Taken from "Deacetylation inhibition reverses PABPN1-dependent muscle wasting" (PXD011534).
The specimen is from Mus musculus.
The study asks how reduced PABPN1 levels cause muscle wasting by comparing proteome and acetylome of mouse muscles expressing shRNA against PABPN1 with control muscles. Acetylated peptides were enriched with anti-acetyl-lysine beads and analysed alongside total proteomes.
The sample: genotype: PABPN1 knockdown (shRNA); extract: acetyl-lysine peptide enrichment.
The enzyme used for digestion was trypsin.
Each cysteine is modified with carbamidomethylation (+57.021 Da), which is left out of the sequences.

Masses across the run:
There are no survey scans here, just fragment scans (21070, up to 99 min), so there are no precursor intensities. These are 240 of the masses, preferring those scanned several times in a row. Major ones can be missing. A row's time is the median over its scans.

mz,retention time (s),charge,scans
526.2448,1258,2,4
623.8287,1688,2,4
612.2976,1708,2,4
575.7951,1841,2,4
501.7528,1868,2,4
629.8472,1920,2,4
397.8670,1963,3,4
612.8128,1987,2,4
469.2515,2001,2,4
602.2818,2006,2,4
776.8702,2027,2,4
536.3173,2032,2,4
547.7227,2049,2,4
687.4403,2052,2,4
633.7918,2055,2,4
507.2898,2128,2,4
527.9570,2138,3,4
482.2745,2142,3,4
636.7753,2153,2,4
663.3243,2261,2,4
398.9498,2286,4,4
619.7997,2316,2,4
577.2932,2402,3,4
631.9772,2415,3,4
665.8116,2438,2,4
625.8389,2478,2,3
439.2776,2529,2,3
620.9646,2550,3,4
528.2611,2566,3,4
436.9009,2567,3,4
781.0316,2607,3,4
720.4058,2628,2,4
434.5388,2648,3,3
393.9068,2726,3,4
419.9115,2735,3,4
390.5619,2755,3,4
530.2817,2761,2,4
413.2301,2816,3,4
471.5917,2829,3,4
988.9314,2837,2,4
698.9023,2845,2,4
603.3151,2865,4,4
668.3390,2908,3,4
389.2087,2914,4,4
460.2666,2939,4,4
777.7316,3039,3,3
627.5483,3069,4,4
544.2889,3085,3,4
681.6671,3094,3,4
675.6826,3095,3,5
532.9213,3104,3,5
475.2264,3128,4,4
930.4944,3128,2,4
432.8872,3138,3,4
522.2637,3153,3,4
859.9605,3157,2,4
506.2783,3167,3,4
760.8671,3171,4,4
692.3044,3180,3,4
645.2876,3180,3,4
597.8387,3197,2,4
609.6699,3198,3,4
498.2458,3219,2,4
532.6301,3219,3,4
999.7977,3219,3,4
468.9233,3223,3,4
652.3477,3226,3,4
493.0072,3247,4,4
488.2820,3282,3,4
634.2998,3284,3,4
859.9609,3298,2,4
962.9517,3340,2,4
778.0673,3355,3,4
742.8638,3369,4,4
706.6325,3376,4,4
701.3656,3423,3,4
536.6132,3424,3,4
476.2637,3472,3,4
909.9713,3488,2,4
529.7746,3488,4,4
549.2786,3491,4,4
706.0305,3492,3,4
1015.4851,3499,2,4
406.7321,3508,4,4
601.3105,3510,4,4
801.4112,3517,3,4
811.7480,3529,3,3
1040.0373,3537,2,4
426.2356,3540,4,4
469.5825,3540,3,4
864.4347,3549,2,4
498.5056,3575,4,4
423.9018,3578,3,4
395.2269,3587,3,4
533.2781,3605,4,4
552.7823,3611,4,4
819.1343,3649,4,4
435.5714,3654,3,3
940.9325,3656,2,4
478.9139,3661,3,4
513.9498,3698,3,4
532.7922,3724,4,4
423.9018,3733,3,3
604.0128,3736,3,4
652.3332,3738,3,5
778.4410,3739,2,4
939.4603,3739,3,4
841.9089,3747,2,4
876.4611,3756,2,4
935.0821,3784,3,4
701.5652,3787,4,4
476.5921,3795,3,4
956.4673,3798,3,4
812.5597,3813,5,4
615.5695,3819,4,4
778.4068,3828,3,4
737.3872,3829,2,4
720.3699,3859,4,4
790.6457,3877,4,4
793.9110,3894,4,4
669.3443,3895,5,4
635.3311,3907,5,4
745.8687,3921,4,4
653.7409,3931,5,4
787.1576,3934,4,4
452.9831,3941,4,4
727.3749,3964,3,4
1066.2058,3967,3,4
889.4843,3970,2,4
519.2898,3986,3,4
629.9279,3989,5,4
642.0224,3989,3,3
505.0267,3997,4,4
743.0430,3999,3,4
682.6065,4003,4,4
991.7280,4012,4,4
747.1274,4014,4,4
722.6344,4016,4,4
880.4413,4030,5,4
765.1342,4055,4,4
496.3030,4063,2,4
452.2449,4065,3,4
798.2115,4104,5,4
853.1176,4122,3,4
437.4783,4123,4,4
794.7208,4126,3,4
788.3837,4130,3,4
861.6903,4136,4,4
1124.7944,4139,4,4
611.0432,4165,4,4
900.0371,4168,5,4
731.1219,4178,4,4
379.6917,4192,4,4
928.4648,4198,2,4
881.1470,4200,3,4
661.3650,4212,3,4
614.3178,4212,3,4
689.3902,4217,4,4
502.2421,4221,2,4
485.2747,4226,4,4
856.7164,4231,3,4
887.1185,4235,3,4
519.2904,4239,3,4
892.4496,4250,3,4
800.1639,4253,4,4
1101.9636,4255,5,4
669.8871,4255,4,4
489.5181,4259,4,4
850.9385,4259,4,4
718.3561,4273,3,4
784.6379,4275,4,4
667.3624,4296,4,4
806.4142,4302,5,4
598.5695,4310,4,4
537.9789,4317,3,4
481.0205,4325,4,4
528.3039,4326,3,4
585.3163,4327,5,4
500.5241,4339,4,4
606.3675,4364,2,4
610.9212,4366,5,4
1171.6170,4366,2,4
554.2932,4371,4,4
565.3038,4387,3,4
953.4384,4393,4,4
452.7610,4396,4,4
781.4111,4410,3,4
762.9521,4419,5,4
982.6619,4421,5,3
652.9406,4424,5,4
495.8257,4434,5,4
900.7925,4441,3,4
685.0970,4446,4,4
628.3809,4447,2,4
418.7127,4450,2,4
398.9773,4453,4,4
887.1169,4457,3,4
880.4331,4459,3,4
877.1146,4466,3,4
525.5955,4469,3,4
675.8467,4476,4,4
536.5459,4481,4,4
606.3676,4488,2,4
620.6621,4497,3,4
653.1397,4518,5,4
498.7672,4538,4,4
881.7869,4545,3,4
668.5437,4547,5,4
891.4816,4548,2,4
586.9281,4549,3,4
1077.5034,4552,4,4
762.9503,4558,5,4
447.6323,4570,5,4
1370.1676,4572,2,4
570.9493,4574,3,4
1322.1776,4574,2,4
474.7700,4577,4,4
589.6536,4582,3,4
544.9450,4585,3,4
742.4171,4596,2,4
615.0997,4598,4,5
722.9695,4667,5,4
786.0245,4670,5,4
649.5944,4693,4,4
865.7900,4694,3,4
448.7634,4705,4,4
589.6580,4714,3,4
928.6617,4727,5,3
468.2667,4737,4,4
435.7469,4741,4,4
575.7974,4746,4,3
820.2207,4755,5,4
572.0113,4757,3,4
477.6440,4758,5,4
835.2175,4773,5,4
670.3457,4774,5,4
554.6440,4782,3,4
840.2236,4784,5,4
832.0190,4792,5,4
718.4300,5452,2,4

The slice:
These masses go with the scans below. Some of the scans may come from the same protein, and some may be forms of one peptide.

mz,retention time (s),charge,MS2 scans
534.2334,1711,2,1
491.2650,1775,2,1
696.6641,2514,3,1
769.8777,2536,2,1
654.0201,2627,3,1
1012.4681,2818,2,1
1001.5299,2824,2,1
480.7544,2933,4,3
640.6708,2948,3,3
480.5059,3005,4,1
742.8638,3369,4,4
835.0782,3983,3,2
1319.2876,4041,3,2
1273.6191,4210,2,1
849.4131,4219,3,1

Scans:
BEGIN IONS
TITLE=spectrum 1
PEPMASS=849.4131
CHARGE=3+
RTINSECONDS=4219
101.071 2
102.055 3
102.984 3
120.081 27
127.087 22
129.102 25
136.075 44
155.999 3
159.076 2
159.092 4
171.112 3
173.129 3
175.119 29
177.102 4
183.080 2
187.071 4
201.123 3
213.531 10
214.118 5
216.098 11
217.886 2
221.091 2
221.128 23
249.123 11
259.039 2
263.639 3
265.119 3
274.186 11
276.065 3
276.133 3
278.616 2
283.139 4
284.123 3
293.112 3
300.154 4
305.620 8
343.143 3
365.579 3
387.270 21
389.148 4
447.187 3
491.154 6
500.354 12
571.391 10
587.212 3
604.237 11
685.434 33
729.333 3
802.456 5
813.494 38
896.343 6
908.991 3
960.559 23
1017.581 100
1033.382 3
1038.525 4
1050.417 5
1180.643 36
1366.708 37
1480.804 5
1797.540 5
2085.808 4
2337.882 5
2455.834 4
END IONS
Rank 1: TNCDLYEK(ac)LGEYGFQNAILVR picked at isotope +1
How sure: 99%
From: Albumin (Alb, P07724)
Fragment annotation: imm. Q (101.071) | imm. E (102.055) | imm. F (120.081) | imm. Y (136.075) | internal GE-28 (159.076) | internal LG (171.112) | y1 (175.119) | internal GE (187.071) | b2 (216.098) | internal YG (221.091) | internal YE-28 (265.119) | y2 (274.186) | internal CD (276.065) | internal FQ (276.133) | internal YE (293.112) | internal EK(ac) (300.154) | y3 (387.270) | internal CDL (389.148) | b4 (491.154) | y4 (500.354) | y5 (571.391) | b5-17 (587.212) | b5 (604.237) | y6 (685.434) | y7 (813.494) | b7 (896.343) | y8 (960.559) | y9 (1017.581) | y10 (1180.643) | y12 (1366.708)

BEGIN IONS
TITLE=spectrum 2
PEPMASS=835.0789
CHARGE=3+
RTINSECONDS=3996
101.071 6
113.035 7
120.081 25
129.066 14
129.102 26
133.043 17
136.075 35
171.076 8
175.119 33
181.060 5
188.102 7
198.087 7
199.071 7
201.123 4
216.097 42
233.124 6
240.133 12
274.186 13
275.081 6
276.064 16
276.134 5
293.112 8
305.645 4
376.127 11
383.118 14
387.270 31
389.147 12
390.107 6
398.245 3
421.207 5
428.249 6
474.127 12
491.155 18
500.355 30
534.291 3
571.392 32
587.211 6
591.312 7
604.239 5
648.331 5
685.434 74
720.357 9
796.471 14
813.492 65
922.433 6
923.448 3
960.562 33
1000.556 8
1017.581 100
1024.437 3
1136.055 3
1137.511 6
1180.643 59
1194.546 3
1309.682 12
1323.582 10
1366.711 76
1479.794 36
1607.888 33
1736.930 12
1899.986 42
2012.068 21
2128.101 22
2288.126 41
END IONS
Rank 1: TNCDLYEKLGEYGFQNAILVR
How sure: 99%
From: Albumin (Alb, P07724)
Fragment annotation: imm. Q (101.071) | imm. F (120.081) | imm. C(cam) (133.043) | imm. Y (136.075) | y1 (175.119) | a2 (188.102) | b2-18 (198.087) | b2-17 (199.071) | b2 (216.097) | y2 (274.186) | internal NC (275.081) | internal CD (276.064) | internal FQ (276.134) | internal YE (293.112) | b3 (376.127) | y3 (387.270) | internal CDL (389.147) | internal NCD (390.107) | internal YEK (421.207) | internal EKLG (428.249) | b4-17 (474.127) | b4 (491.155) | y4 (500.355) | internal LYEK (534.291) | y5 (571.392) | b5-17 (587.211) | b5 (604.239) | y6 (685.434) | y7-17 (796.471) | y7 (813.492) | y8 (960.562) | y9-17 (1000.556) | y9 (1017.581) | b8 (1024.437) | y19-17(2+) (1136.055) | y10 (1180.643) | b10 (1194.546) | y11 (1309.682) | b11 (1323.582) | y12 (1366.711) | y13 (1479.794) | y14 (1607.888) | y15 (1736.930) | y16 (1899.986) | y18 (2128.101) | y19 (2288.126)

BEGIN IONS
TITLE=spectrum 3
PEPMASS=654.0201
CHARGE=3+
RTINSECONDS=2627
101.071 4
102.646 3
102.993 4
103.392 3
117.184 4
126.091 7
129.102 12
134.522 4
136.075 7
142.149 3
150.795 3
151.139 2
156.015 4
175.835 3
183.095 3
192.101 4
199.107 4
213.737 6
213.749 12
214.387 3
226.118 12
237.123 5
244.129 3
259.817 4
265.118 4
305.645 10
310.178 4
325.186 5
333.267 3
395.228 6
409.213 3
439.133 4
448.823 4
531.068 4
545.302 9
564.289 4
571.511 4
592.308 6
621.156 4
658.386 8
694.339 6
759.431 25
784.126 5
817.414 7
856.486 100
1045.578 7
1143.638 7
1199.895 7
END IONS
Rank 1: YTQKAPQVSTPTLVEAAR
How sure: 90%
From: Albumin (Alb, P07724)
Fragment annotation: imm. Q (101.071) | imm. Y (136.075) | internal TP (199.107) | internal PQ (226.118) | a2 (237.123) | b2 (265.118) | internal PQV (325.186) | b7(2+) (409.213) | y5 (545.302) | b5 (592.308) | y6 (658.386) | y7 (759.431) | b7 (817.414) | y8 (856.486) | y11 (1143.638)

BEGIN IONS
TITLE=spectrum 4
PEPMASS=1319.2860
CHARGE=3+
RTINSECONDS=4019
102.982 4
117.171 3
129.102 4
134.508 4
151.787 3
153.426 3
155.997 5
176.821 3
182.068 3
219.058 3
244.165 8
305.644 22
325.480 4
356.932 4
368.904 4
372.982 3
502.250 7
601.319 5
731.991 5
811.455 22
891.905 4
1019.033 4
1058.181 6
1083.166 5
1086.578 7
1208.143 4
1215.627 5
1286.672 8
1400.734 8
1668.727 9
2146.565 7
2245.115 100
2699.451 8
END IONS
Rank 1: KYEATLEK(ac)CCAEANPPACYGTVLAEFQPLVEEPK picked at isotope +1
How sure: 35%
Other possibilities: K(ac)YEATLEKCCAEANPPACYGTVLAEFQPLVEEPK picked at isotope +1 (confidence 15%); KYEATLEK(ac)CCAEAN(deam)PPACYGTVLAEFQPLVEEPK (confidence 5%); another sequence or form (confidence 45%)
From: Albumin (Alb, P07724), if the peptide is right
Fragment annotation for the first candidate: y1-18 (129.102) | y2 (244.165) | y4 (502.250) | y5 (601.319) | y7 (811.455) | y9 (1086.578) | y10 (1215.627) | y11 (1286.672) | y20 (2245.115)

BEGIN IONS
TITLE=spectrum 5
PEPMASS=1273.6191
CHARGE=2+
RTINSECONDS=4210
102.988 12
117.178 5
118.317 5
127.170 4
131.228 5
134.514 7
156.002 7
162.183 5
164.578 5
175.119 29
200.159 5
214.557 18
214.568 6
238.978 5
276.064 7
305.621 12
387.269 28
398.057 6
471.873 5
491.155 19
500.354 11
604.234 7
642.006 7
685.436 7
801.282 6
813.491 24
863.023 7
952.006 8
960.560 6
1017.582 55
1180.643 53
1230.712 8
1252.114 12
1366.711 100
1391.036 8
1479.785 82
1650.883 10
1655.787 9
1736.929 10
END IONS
Rank 1: TNCDLYEK(ac)LGEYGFQNAILVR picked at isotope +1
How sure: 99%
From: Albumin (Alb, P07724)
Fragment annotation: y1 (175.119) | internal CD (276.064) | y3 (387.269) | b4 (491.155) | y4 (500.354) | b5 (604.234) | y6 (685.436) | y7 (813.491) | y8 (960.560) | y9 (1017.582) | y10 (1180.643) | y12 (1366.711) | y13 (1479.785)

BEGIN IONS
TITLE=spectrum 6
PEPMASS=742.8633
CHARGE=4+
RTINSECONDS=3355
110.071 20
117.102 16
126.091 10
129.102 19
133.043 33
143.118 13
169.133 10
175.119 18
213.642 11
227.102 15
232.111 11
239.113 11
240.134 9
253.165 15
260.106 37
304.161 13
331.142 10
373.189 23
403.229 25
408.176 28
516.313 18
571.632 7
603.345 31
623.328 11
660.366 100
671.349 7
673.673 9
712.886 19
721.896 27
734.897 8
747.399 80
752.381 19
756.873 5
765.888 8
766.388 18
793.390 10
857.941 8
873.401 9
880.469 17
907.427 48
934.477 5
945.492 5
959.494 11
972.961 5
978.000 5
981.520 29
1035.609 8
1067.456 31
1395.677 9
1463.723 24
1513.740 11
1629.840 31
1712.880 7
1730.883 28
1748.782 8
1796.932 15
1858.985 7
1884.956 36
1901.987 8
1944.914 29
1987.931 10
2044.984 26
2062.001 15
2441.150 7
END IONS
Rank 1: VCLLHEKTPVSEHVTK(carb)CCSGSLVER
How sure: 90%
From: Albumin (Alb, P07724)
Fragment annotation: imm. H (110.071) | imm. C(cam) (133.043) | y1 (175.119) | a2 (232.111) | b2 (260.106) | y2 (304.161) | b3 (373.189) | y3 (403.229) | y4 (516.313) | y5 (603.345) | b5 (623.328) | y6 (660.366) | y7 (747.399) | b6 (752.381) | b13(2+) (765.888) | b7 (880.469) | y8 (907.427) | b8 (981.520) | y9 (1067.456) | b13-17 (1513.740) | b14 (1629.840) | b15-18 (1712.880) | b15 (1730.883) | b16-17 (1884.956) | b16 (1901.987) | y17 (1987.931) | b17-17 (2044.984) | b17 (2062.001)

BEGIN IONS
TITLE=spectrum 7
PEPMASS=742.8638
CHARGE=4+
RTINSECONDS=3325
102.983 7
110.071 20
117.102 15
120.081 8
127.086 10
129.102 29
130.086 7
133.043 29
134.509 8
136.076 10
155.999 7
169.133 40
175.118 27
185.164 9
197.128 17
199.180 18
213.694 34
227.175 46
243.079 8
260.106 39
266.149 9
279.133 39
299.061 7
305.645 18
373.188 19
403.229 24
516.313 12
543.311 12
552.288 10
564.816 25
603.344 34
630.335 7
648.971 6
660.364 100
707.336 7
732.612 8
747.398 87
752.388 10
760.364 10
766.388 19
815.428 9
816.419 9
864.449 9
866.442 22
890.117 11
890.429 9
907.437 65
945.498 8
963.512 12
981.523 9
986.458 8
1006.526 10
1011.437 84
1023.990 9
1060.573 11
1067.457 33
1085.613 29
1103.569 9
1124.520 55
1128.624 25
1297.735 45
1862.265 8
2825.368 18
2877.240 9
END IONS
Rank 1: VCLLHEKTPVSEHVTK(ac)CCSGSLVER picked at isotope +1
How sure: 98%
From: Albumin (Alb, P07724)
Fragment annotation: imm. H (110.071) | imm. C(cam) (133.043) | y1 (175.118) | b2 (260.106) | b3 (373.188) | y3 (403.229) | y4 (516.313) | y5 (603.344) | y6 (660.364) | y7 (747.398) | b14(2+) (815.428) | b8-18 (963.512) | b8 (981.523) | y9 (1067.457)

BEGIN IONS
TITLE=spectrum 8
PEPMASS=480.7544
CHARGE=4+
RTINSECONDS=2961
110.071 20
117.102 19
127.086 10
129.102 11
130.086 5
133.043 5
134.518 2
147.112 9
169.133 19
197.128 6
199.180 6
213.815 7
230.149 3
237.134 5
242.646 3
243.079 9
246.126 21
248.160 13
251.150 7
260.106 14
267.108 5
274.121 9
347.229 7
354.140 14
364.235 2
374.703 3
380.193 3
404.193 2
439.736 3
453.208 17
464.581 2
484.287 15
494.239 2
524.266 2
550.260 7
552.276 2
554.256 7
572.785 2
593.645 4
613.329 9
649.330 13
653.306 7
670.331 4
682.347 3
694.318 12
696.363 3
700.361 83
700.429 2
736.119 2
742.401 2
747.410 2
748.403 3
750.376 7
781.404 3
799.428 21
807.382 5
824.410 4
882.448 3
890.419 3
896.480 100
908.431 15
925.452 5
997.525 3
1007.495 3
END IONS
Rank 1: VCLLHEK(ac)TPVSEHVTK picked at isotope +1
How sure: 99%
From: Albumin (Alb, P07724)
Fragment annotation: imm. H (110.071) | y1-18 (129.102) | y1-17 (130.086) | imm. C(cam) (133.043) | y1 (147.112) | internal PV-28 (169.133) | internal PV (197.128) | y2-18 (230.149) | internal HV (237.134) | y4(2+) (242.646) | internal CL-28 (246.126) | y2 (248.160) | internal LH (251.150) | b2 (260.106) | internal HE (267.108) | internal CL (274.121) | y3 (347.229) | internal SEH (354.140) | internal LLH (364.235) | internal LHE (380.193) | y8-18(2+) (439.736) | internal VSEH (453.208) | y4 (484.287) | internal CLLH (524.266) | internal PVSEH (550.260) | b9-17(2+) (552.276) | y5 (613.329) | internal PVSEHV (649.330) | y6-18 (682.347) | y6 (700.361) | y7 (799.428) | y8 (896.480) | y9 (997.525)

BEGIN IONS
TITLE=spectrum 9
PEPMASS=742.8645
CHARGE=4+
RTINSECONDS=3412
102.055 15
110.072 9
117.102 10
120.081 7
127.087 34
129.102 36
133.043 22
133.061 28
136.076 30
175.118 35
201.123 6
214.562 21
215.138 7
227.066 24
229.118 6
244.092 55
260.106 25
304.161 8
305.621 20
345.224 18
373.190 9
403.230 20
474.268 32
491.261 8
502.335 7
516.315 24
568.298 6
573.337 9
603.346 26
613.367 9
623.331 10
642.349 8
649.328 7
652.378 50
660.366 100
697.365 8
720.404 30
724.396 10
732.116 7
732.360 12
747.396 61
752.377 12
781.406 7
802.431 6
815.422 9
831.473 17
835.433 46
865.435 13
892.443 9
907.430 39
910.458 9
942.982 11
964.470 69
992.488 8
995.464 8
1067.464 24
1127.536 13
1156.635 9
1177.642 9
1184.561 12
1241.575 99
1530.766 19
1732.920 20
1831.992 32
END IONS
Rank 1: VCLLHEKTPVSEHVTK(ac)CCSGSLVER picked at isotope +1
How sure: 99%
From: Albumin (Alb, P07724)
Fragment annotation: imm. E (102.055) | imm. H (110.072) | imm. C(cam) (133.043) | y1 (175.118) | internal VT (201.123) | internal VE (229.118) | b2 (260.106) | y2 (304.161) | b3 (373.190) | y3 (403.230) | b8(2+) (491.261) | y4 (516.315) | y5 (603.346) | b5 (623.331) | y6-18 (642.349) | internal PVSEHV (649.328) | y6 (660.366) | b12(2+) (697.365) | y7 (747.396) | b6 (752.377) | b14(2+) (815.422) | y8 (907.430) | y9 (1067.464) | b10 (1177.642) | y21(2+) (1241.575) | b13 (1530.766)

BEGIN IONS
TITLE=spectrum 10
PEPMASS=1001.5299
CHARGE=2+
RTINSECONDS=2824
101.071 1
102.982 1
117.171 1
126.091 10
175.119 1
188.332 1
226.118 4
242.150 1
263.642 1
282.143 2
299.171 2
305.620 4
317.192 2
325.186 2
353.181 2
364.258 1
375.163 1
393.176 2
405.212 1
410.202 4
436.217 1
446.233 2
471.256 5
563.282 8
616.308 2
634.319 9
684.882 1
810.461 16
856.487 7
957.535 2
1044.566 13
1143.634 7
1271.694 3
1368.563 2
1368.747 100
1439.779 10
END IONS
Compared with scan 3, the neutral mass is about 42.01 Da heavier. Shared peaks include that scan's y8 and y11. Shifted by that mass: scan 3's b5 to 634.319.
Rank 1: YTQK(ac)APQVSTPTLVEAAR
How sure: 99%
From: Albumin (Alb, P07724)
Fragment annotation: imm. Q (101.071) | imm. K(ac)-17 (126.091) | y1 (175.119) | internal PQ (226.118) | internal K(ac)A (242.150) | internal QK(ac) (299.171) | y3 (317.192) | internal PQV (325.186) | b3-18 (375.163) | b3 (393.176) | y4 (446.233) | internal TQK(ac)A (471.256) | b4 (563.282) | b5-18 (616.308) | b5 (634.319) | y13(2+) (684.882) | y8 (856.487) | y9 (957.535) | y10 (1044.566) | y11 (1143.634) | y12 (1271.694) | y13 (1368.747) | y14 (1439.779)

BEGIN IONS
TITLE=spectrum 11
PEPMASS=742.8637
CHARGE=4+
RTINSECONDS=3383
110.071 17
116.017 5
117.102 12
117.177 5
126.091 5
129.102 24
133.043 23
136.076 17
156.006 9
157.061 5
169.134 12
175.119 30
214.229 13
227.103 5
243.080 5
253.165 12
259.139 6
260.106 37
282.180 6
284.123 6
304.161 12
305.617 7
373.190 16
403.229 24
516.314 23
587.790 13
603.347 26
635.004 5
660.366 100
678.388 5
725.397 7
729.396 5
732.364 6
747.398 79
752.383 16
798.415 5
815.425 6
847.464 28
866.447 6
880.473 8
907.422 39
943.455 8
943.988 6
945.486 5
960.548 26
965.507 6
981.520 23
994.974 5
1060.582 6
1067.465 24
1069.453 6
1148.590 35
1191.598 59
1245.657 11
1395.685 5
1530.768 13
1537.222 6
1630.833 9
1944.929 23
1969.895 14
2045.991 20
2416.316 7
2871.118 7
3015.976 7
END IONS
Rank 1: VCLLHEKTPVSEHVTK(ac)CCSGSLVER picked at isotope +1
How sure: 99%
From: Albumin (Alb, P07724)
Fragment annotation: imm. H (110.071) | imm. K(ac)-17 (126.091) | imm. C(cam) (133.043) | y1 (175.119) | b2 (260.106) | y2 (304.161) | b3 (373.190) | y3 (403.229) | y4 (516.314) | y5 (603.347) | y6 (660.366) | y7-18 (729.396) | y7 (747.398) | b6 (752.383) | b14(2+) (815.425) | b7 (880.473) | y8 (907.422) | b8 (981.520) | y9 (1067.465) | b13 (1530.768) | y17-17 (1969.895)

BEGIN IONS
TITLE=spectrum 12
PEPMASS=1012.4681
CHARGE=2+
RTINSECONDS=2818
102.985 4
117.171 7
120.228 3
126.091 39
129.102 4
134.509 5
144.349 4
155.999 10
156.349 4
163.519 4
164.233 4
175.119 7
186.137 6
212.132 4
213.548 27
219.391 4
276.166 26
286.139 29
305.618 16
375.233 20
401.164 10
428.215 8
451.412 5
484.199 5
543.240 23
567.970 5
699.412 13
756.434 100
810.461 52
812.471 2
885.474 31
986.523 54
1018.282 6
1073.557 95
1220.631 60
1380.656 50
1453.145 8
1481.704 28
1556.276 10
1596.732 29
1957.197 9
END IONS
Rank 1: AADK(ac)DTCFSTEGPNLVTR
How sure: 99%
From: Albumin (Alb, P07724)
Fragment annotation: imm. K(ac)-17 (126.091) | y1 (175.119) | y2 (276.166) | internal DK(ac) (286.139) | y3 (375.233) | internal DK(ac)D (401.164) | b4 (428.215) | b5 (543.240) | y6 (699.412) | y7 (756.434) | y8 (885.474) | y9 (986.523) | y10 (1073.557) | y11 (1220.631) | y12 (1380.656) | y13 (1481.704) | y14 (1596.732)

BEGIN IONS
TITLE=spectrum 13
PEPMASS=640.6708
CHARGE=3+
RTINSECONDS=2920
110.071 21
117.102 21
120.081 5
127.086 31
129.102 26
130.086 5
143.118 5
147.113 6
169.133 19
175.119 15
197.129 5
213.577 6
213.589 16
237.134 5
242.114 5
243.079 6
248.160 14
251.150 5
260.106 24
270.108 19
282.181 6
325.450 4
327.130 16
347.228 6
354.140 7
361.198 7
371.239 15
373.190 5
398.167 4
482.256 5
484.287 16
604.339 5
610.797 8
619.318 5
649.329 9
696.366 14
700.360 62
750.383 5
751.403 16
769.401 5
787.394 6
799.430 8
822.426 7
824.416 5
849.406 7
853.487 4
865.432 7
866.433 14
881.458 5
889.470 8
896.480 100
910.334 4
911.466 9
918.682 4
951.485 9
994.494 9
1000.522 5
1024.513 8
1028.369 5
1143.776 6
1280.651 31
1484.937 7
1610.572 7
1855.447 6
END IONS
Rank 1: VCLLHEK(carb)TPVSEHVTK
How sure: 80%
Other possibilities: another sequence or form (confidence 20%)
From: Albumin (Alb, P07724), if the peptide is right
Fragment annotation: imm. H (110.071) | y1-18 (129.102) | y1-17 (130.086) | y1 (147.113) | internal PV-28 (169.133) | internal PV (197.129) | internal HV (237.134) | y2 (248.160) | internal LH (251.150) | b2 (260.106) | y3 (347.228) | internal SEH (354.140) | b3 (373.190) | y4 (484.287) | internal PVSEHV (649.329) | y6 (700.360) | b13(2+) (787.394) | y7 (799.430) | y8 (896.480) | b8 (1024.513) | y11-17 (1280.651)

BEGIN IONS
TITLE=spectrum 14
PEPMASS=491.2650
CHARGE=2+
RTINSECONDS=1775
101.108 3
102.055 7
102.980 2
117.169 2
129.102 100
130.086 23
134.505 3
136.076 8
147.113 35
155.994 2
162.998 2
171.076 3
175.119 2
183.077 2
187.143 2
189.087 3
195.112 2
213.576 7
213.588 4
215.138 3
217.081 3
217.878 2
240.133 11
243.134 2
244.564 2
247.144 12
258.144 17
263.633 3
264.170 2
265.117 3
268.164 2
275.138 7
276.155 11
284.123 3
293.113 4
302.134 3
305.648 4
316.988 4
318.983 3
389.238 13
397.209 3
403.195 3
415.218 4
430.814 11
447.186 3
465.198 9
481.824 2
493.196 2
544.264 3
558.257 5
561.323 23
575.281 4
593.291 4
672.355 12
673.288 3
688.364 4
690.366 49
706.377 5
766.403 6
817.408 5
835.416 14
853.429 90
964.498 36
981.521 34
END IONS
Rank 1: KYEATLEK
How sure: 99%
From: Albumin (Alb, P07724)
Fragment annotation: a1 (101.108) | imm. E (102.055) | y1-18 (129.102) | y1-17 (130.086) | imm. Y (136.076) | y1 (147.113) | internal TL-28 (187.143) | internal TL (215.138) | internal LE (243.134) | y2-18 (258.144) | a2 (264.170) | internal YE-28 (265.117) | b2-17 (275.138) | y2 (276.155) | internal EAT-18 (284.123) | internal YE (293.113) | internal EAT (302.134) | y3 (389.238) | b3-18 (403.195) | internal EATL (415.218) | internal YEAT (465.198) | y5 (561.323) | b5-18 (575.281) | b5 (593.291) | y6-18 (672.355) | b6-18 (688.364) | y6 (690.366) | b6 (706.377) | b7-18 (817.408) | b7 (835.416) | y7 (853.429) | precursor (981.521)

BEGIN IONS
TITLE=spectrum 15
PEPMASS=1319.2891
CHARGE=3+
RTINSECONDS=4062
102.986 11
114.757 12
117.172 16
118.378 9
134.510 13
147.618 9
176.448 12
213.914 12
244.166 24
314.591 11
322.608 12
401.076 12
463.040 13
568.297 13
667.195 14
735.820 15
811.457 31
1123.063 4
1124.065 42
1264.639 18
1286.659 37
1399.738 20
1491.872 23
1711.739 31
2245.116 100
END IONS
Rank 1: K(ac)YEATLEKCCAEANPPACYGTVLAEFQPLVEEPK picked at isotope +1
How sure: 30%
Other possibilities: K(ac)YEATLEKCCAEAN(deam)PPACYGTVLAEFQPLVEEPK (confidence 20%); KYEATLEK(ac)CCAEANPPACYGTVLAEFQPLVEEPK picked at isotope +1 (confidence 10%); another sequence or form (confidence 40%)
From: Albumin (Alb, P07724), if the peptide is right
Fragment annotation for the first candidate: y2 (244.166) | internal PLVEE (568.297) | y7 (811.457) | y20(2+) (1123.063) | y11 (1286.659) | y12 (1399.738) | y20 (2245.116)

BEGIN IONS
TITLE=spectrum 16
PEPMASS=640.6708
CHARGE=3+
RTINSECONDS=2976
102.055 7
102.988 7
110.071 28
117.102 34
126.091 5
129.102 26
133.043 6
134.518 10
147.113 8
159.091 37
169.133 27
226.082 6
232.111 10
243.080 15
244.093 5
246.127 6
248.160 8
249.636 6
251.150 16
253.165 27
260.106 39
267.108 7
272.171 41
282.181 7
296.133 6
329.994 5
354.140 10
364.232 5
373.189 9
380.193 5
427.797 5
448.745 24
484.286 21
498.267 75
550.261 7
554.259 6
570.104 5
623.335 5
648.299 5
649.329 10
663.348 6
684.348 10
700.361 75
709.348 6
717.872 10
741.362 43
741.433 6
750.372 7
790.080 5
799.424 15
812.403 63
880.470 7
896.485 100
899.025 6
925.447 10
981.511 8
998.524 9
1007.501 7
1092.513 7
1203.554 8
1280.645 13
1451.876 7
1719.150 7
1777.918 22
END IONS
Rank 1: VCLLHEK(ac)TPVSEHVTK picked at isotope +1
How sure: 99%
From: Albumin (Alb, P07724)
Fragment annotation: imm. E (102.055) | imm. H (110.071) | imm. K(ac)-17 (126.091) | y1-18 (129.102) | imm. C(cam) (133.043) | y1 (147.113) | a2 (232.111) | y2 (248.160) | b2 (260.106) | internal SEH (354.140) | internal LLH (364.232) | b3 (373.189) | internal LHE (380.193) | y8(2+) (448.745) | y4 (484.286) | internal PVSEH (550.261) | b5 (623.335) | internal PVSEHV (649.329) | y6 (700.361) | y7 (799.424) | y8 (896.485)

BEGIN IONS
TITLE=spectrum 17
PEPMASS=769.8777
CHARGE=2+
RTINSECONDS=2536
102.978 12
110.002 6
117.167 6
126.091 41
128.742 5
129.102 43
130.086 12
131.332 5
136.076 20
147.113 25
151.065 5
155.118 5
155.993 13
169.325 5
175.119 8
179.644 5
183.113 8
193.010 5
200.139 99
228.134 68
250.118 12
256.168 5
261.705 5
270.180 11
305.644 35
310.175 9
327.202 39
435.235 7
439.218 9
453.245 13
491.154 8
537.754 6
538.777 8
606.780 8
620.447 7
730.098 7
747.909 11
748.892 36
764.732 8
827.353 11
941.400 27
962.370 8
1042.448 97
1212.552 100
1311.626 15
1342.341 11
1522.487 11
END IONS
Rank 1: NLVK(ac)TNCDLYEK
How sure: 99%
From: Albumin (Alb, P07724)
Fragment annotation: imm. K(ac)-17 (126.091) | y1-18 (129.102) | y1-17 (130.086) | imm. Y (136.076) | y1 (147.113) | a2 (200.139) | b2 (228.134) | internal VK(ac) (270.180) | b3-17 (310.175) | b3 (327.202) | y3 (439.218) | internal TNCD (491.154) | y9(2+) (606.780) | y6 (827.353) | y7 (941.400) | y8 (1042.448) | y9 (1212.552) | y10 (1311.626)

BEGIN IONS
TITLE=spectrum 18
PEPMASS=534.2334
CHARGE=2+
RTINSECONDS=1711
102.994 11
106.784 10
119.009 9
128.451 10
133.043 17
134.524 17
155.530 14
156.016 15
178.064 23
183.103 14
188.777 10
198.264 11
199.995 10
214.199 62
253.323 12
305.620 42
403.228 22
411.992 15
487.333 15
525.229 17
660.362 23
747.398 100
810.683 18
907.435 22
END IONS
Compared with scan 6, the neutral mass is about 1900.97 Da lighter. The peaks in common include scan 6's y3, y6, y7 and y8.
Rank 1: CCSGSLVER
How sure: 99%
From: Albumin (Alb, P07724)
Fragment annotation: a1 (133.043) | y3 (403.228) | precursor-18(2+) (525.229) | y6 (660.362) | y7 (747.398) | y8 (907.435)

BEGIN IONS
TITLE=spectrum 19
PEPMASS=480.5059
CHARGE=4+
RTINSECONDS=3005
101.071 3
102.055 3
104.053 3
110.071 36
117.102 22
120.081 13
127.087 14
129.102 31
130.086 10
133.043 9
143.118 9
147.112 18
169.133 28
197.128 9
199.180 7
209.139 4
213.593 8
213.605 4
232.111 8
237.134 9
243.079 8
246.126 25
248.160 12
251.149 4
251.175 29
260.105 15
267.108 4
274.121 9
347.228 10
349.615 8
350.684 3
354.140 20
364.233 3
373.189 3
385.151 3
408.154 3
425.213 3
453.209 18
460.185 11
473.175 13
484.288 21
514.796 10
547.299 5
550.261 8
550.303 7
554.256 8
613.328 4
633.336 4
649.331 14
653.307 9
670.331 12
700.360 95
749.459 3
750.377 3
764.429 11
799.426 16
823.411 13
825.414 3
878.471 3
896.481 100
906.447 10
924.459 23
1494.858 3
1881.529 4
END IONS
Rank 1: VCLLHEK(ac)TPVSEHVTK
How sure: 99%
From: Albumin (Alb, P07724)
Fragment annotation: imm. E (102.055) | imm. H (110.071) | y1-18 (129.102) | y1-17 (130.086) | imm. C(cam) (133.043) | imm. K(ac) (143.118) | y1 (147.112) | internal PV-28 (169.133) | internal PV (197.128) | internal HV-28 (209.139) | a2 (232.111) | internal HV (237.134) | internal CL-28 (246.126) | y2 (248.160) | internal LH (251.149) | b2 (260.105) | internal HE (267.108) | internal CL (274.121) | y3 (347.228) | y6(2+) (350.684) | internal SEH (354.140) | internal LLH (364.233) | b3 (373.189) | internal VSEH (453.209) | y4 (484.288) | internal PVSEH (550.261) | y5 (613.328) | internal PVSEHV (649.331) | y6 (700.360) | y7 (799.426) | y8-18 (878.471) | y8 (896.481)

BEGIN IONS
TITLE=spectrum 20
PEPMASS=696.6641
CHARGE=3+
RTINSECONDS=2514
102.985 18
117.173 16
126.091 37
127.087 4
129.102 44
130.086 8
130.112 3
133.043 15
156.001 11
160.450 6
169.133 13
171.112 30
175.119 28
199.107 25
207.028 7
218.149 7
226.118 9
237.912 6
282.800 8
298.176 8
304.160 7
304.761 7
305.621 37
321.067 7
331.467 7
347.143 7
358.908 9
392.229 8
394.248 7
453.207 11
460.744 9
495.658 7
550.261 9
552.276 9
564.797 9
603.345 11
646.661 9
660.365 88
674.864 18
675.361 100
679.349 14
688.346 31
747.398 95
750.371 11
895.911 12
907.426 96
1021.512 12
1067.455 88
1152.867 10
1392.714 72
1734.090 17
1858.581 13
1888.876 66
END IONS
Against scan 18, the neutral mass is about 1020.52 Da heavier. Shared peaks include that scan's y6, y7 and y8.
Rank 1: TPVSEHVTK(ac)CCSGSLVER
How sure: 99%
From: Albumin (Alb, P07724)
Fragment annotation: imm. K(ac)-17 (126.091) | imm. C(cam) (133.043) | a2 (171.112) | y1 (175.119) | b2 (199.107) | b3 (298.176) | y2 (304.160) | internal CC (321.067) | internal VSEH (453.207) | internal PVSEH (550.261) | y5 (603.345) | y6 (660.365) | y7 (747.398) | b7 (750.371) | y15(2+) (895.911) | y8 (907.426) | y9 (1067.455)

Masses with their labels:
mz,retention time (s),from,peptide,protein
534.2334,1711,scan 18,CCSGSLVER,Alb
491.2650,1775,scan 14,KYEATLEK,Alb
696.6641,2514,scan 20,TPVSEHVTK(ac)CCSGSLVER,Alb
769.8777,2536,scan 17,NLVK(ac)TNCDLYEK,Alb
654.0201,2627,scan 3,YTQKAPQVSTPTLVEAAR,Alb
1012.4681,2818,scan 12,AADK(ac)DTCFSTEGPNLVTR,Alb
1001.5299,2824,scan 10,YTQK(ac)APQVSTPTLVEAAR,Alb
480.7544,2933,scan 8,VCLLHEK(ac)TPVSEHVTK picked at isotope +1,Alb
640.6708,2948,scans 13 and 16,VCLLHEK(ac)TPVSEHVTK picked at isotope +1,Alb
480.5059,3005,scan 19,VCLLHEK(ac)TPVSEHVTK,Alb
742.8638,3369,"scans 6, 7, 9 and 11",VCLLHEKTPVSEHVTK(ac)CCSGSLVER picked at isotope +1,Alb
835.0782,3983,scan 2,TNCDLYEKLGEYGFQNAILVR,Alb
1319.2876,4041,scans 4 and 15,KYEATLEK(ac)CCAEANPPACYGTVLAEFQPLVEEPK picked at isotope +1 (only a guess),"Alb, if the peptide is right"
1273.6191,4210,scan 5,TNCDLYEK(ac)LGEYGFQNAILVR picked at isotope +1,Alb
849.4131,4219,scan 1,TNCDLYEK(ac)LGEYGFQNAILVR picked at isotope +1,Alb

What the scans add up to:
- Scans 1, 2, 3, 5, 6, 7, 8, 9, 10, 11, 12, 14, 16, 17, 18, 19 and 20: 9 peptides of Albumin (Alb, P07724). These scans cover residues 376-383, 410-452, 484-508 and 585-602 of its 608 residues. Scans 4, 13 and 15 may belong here too.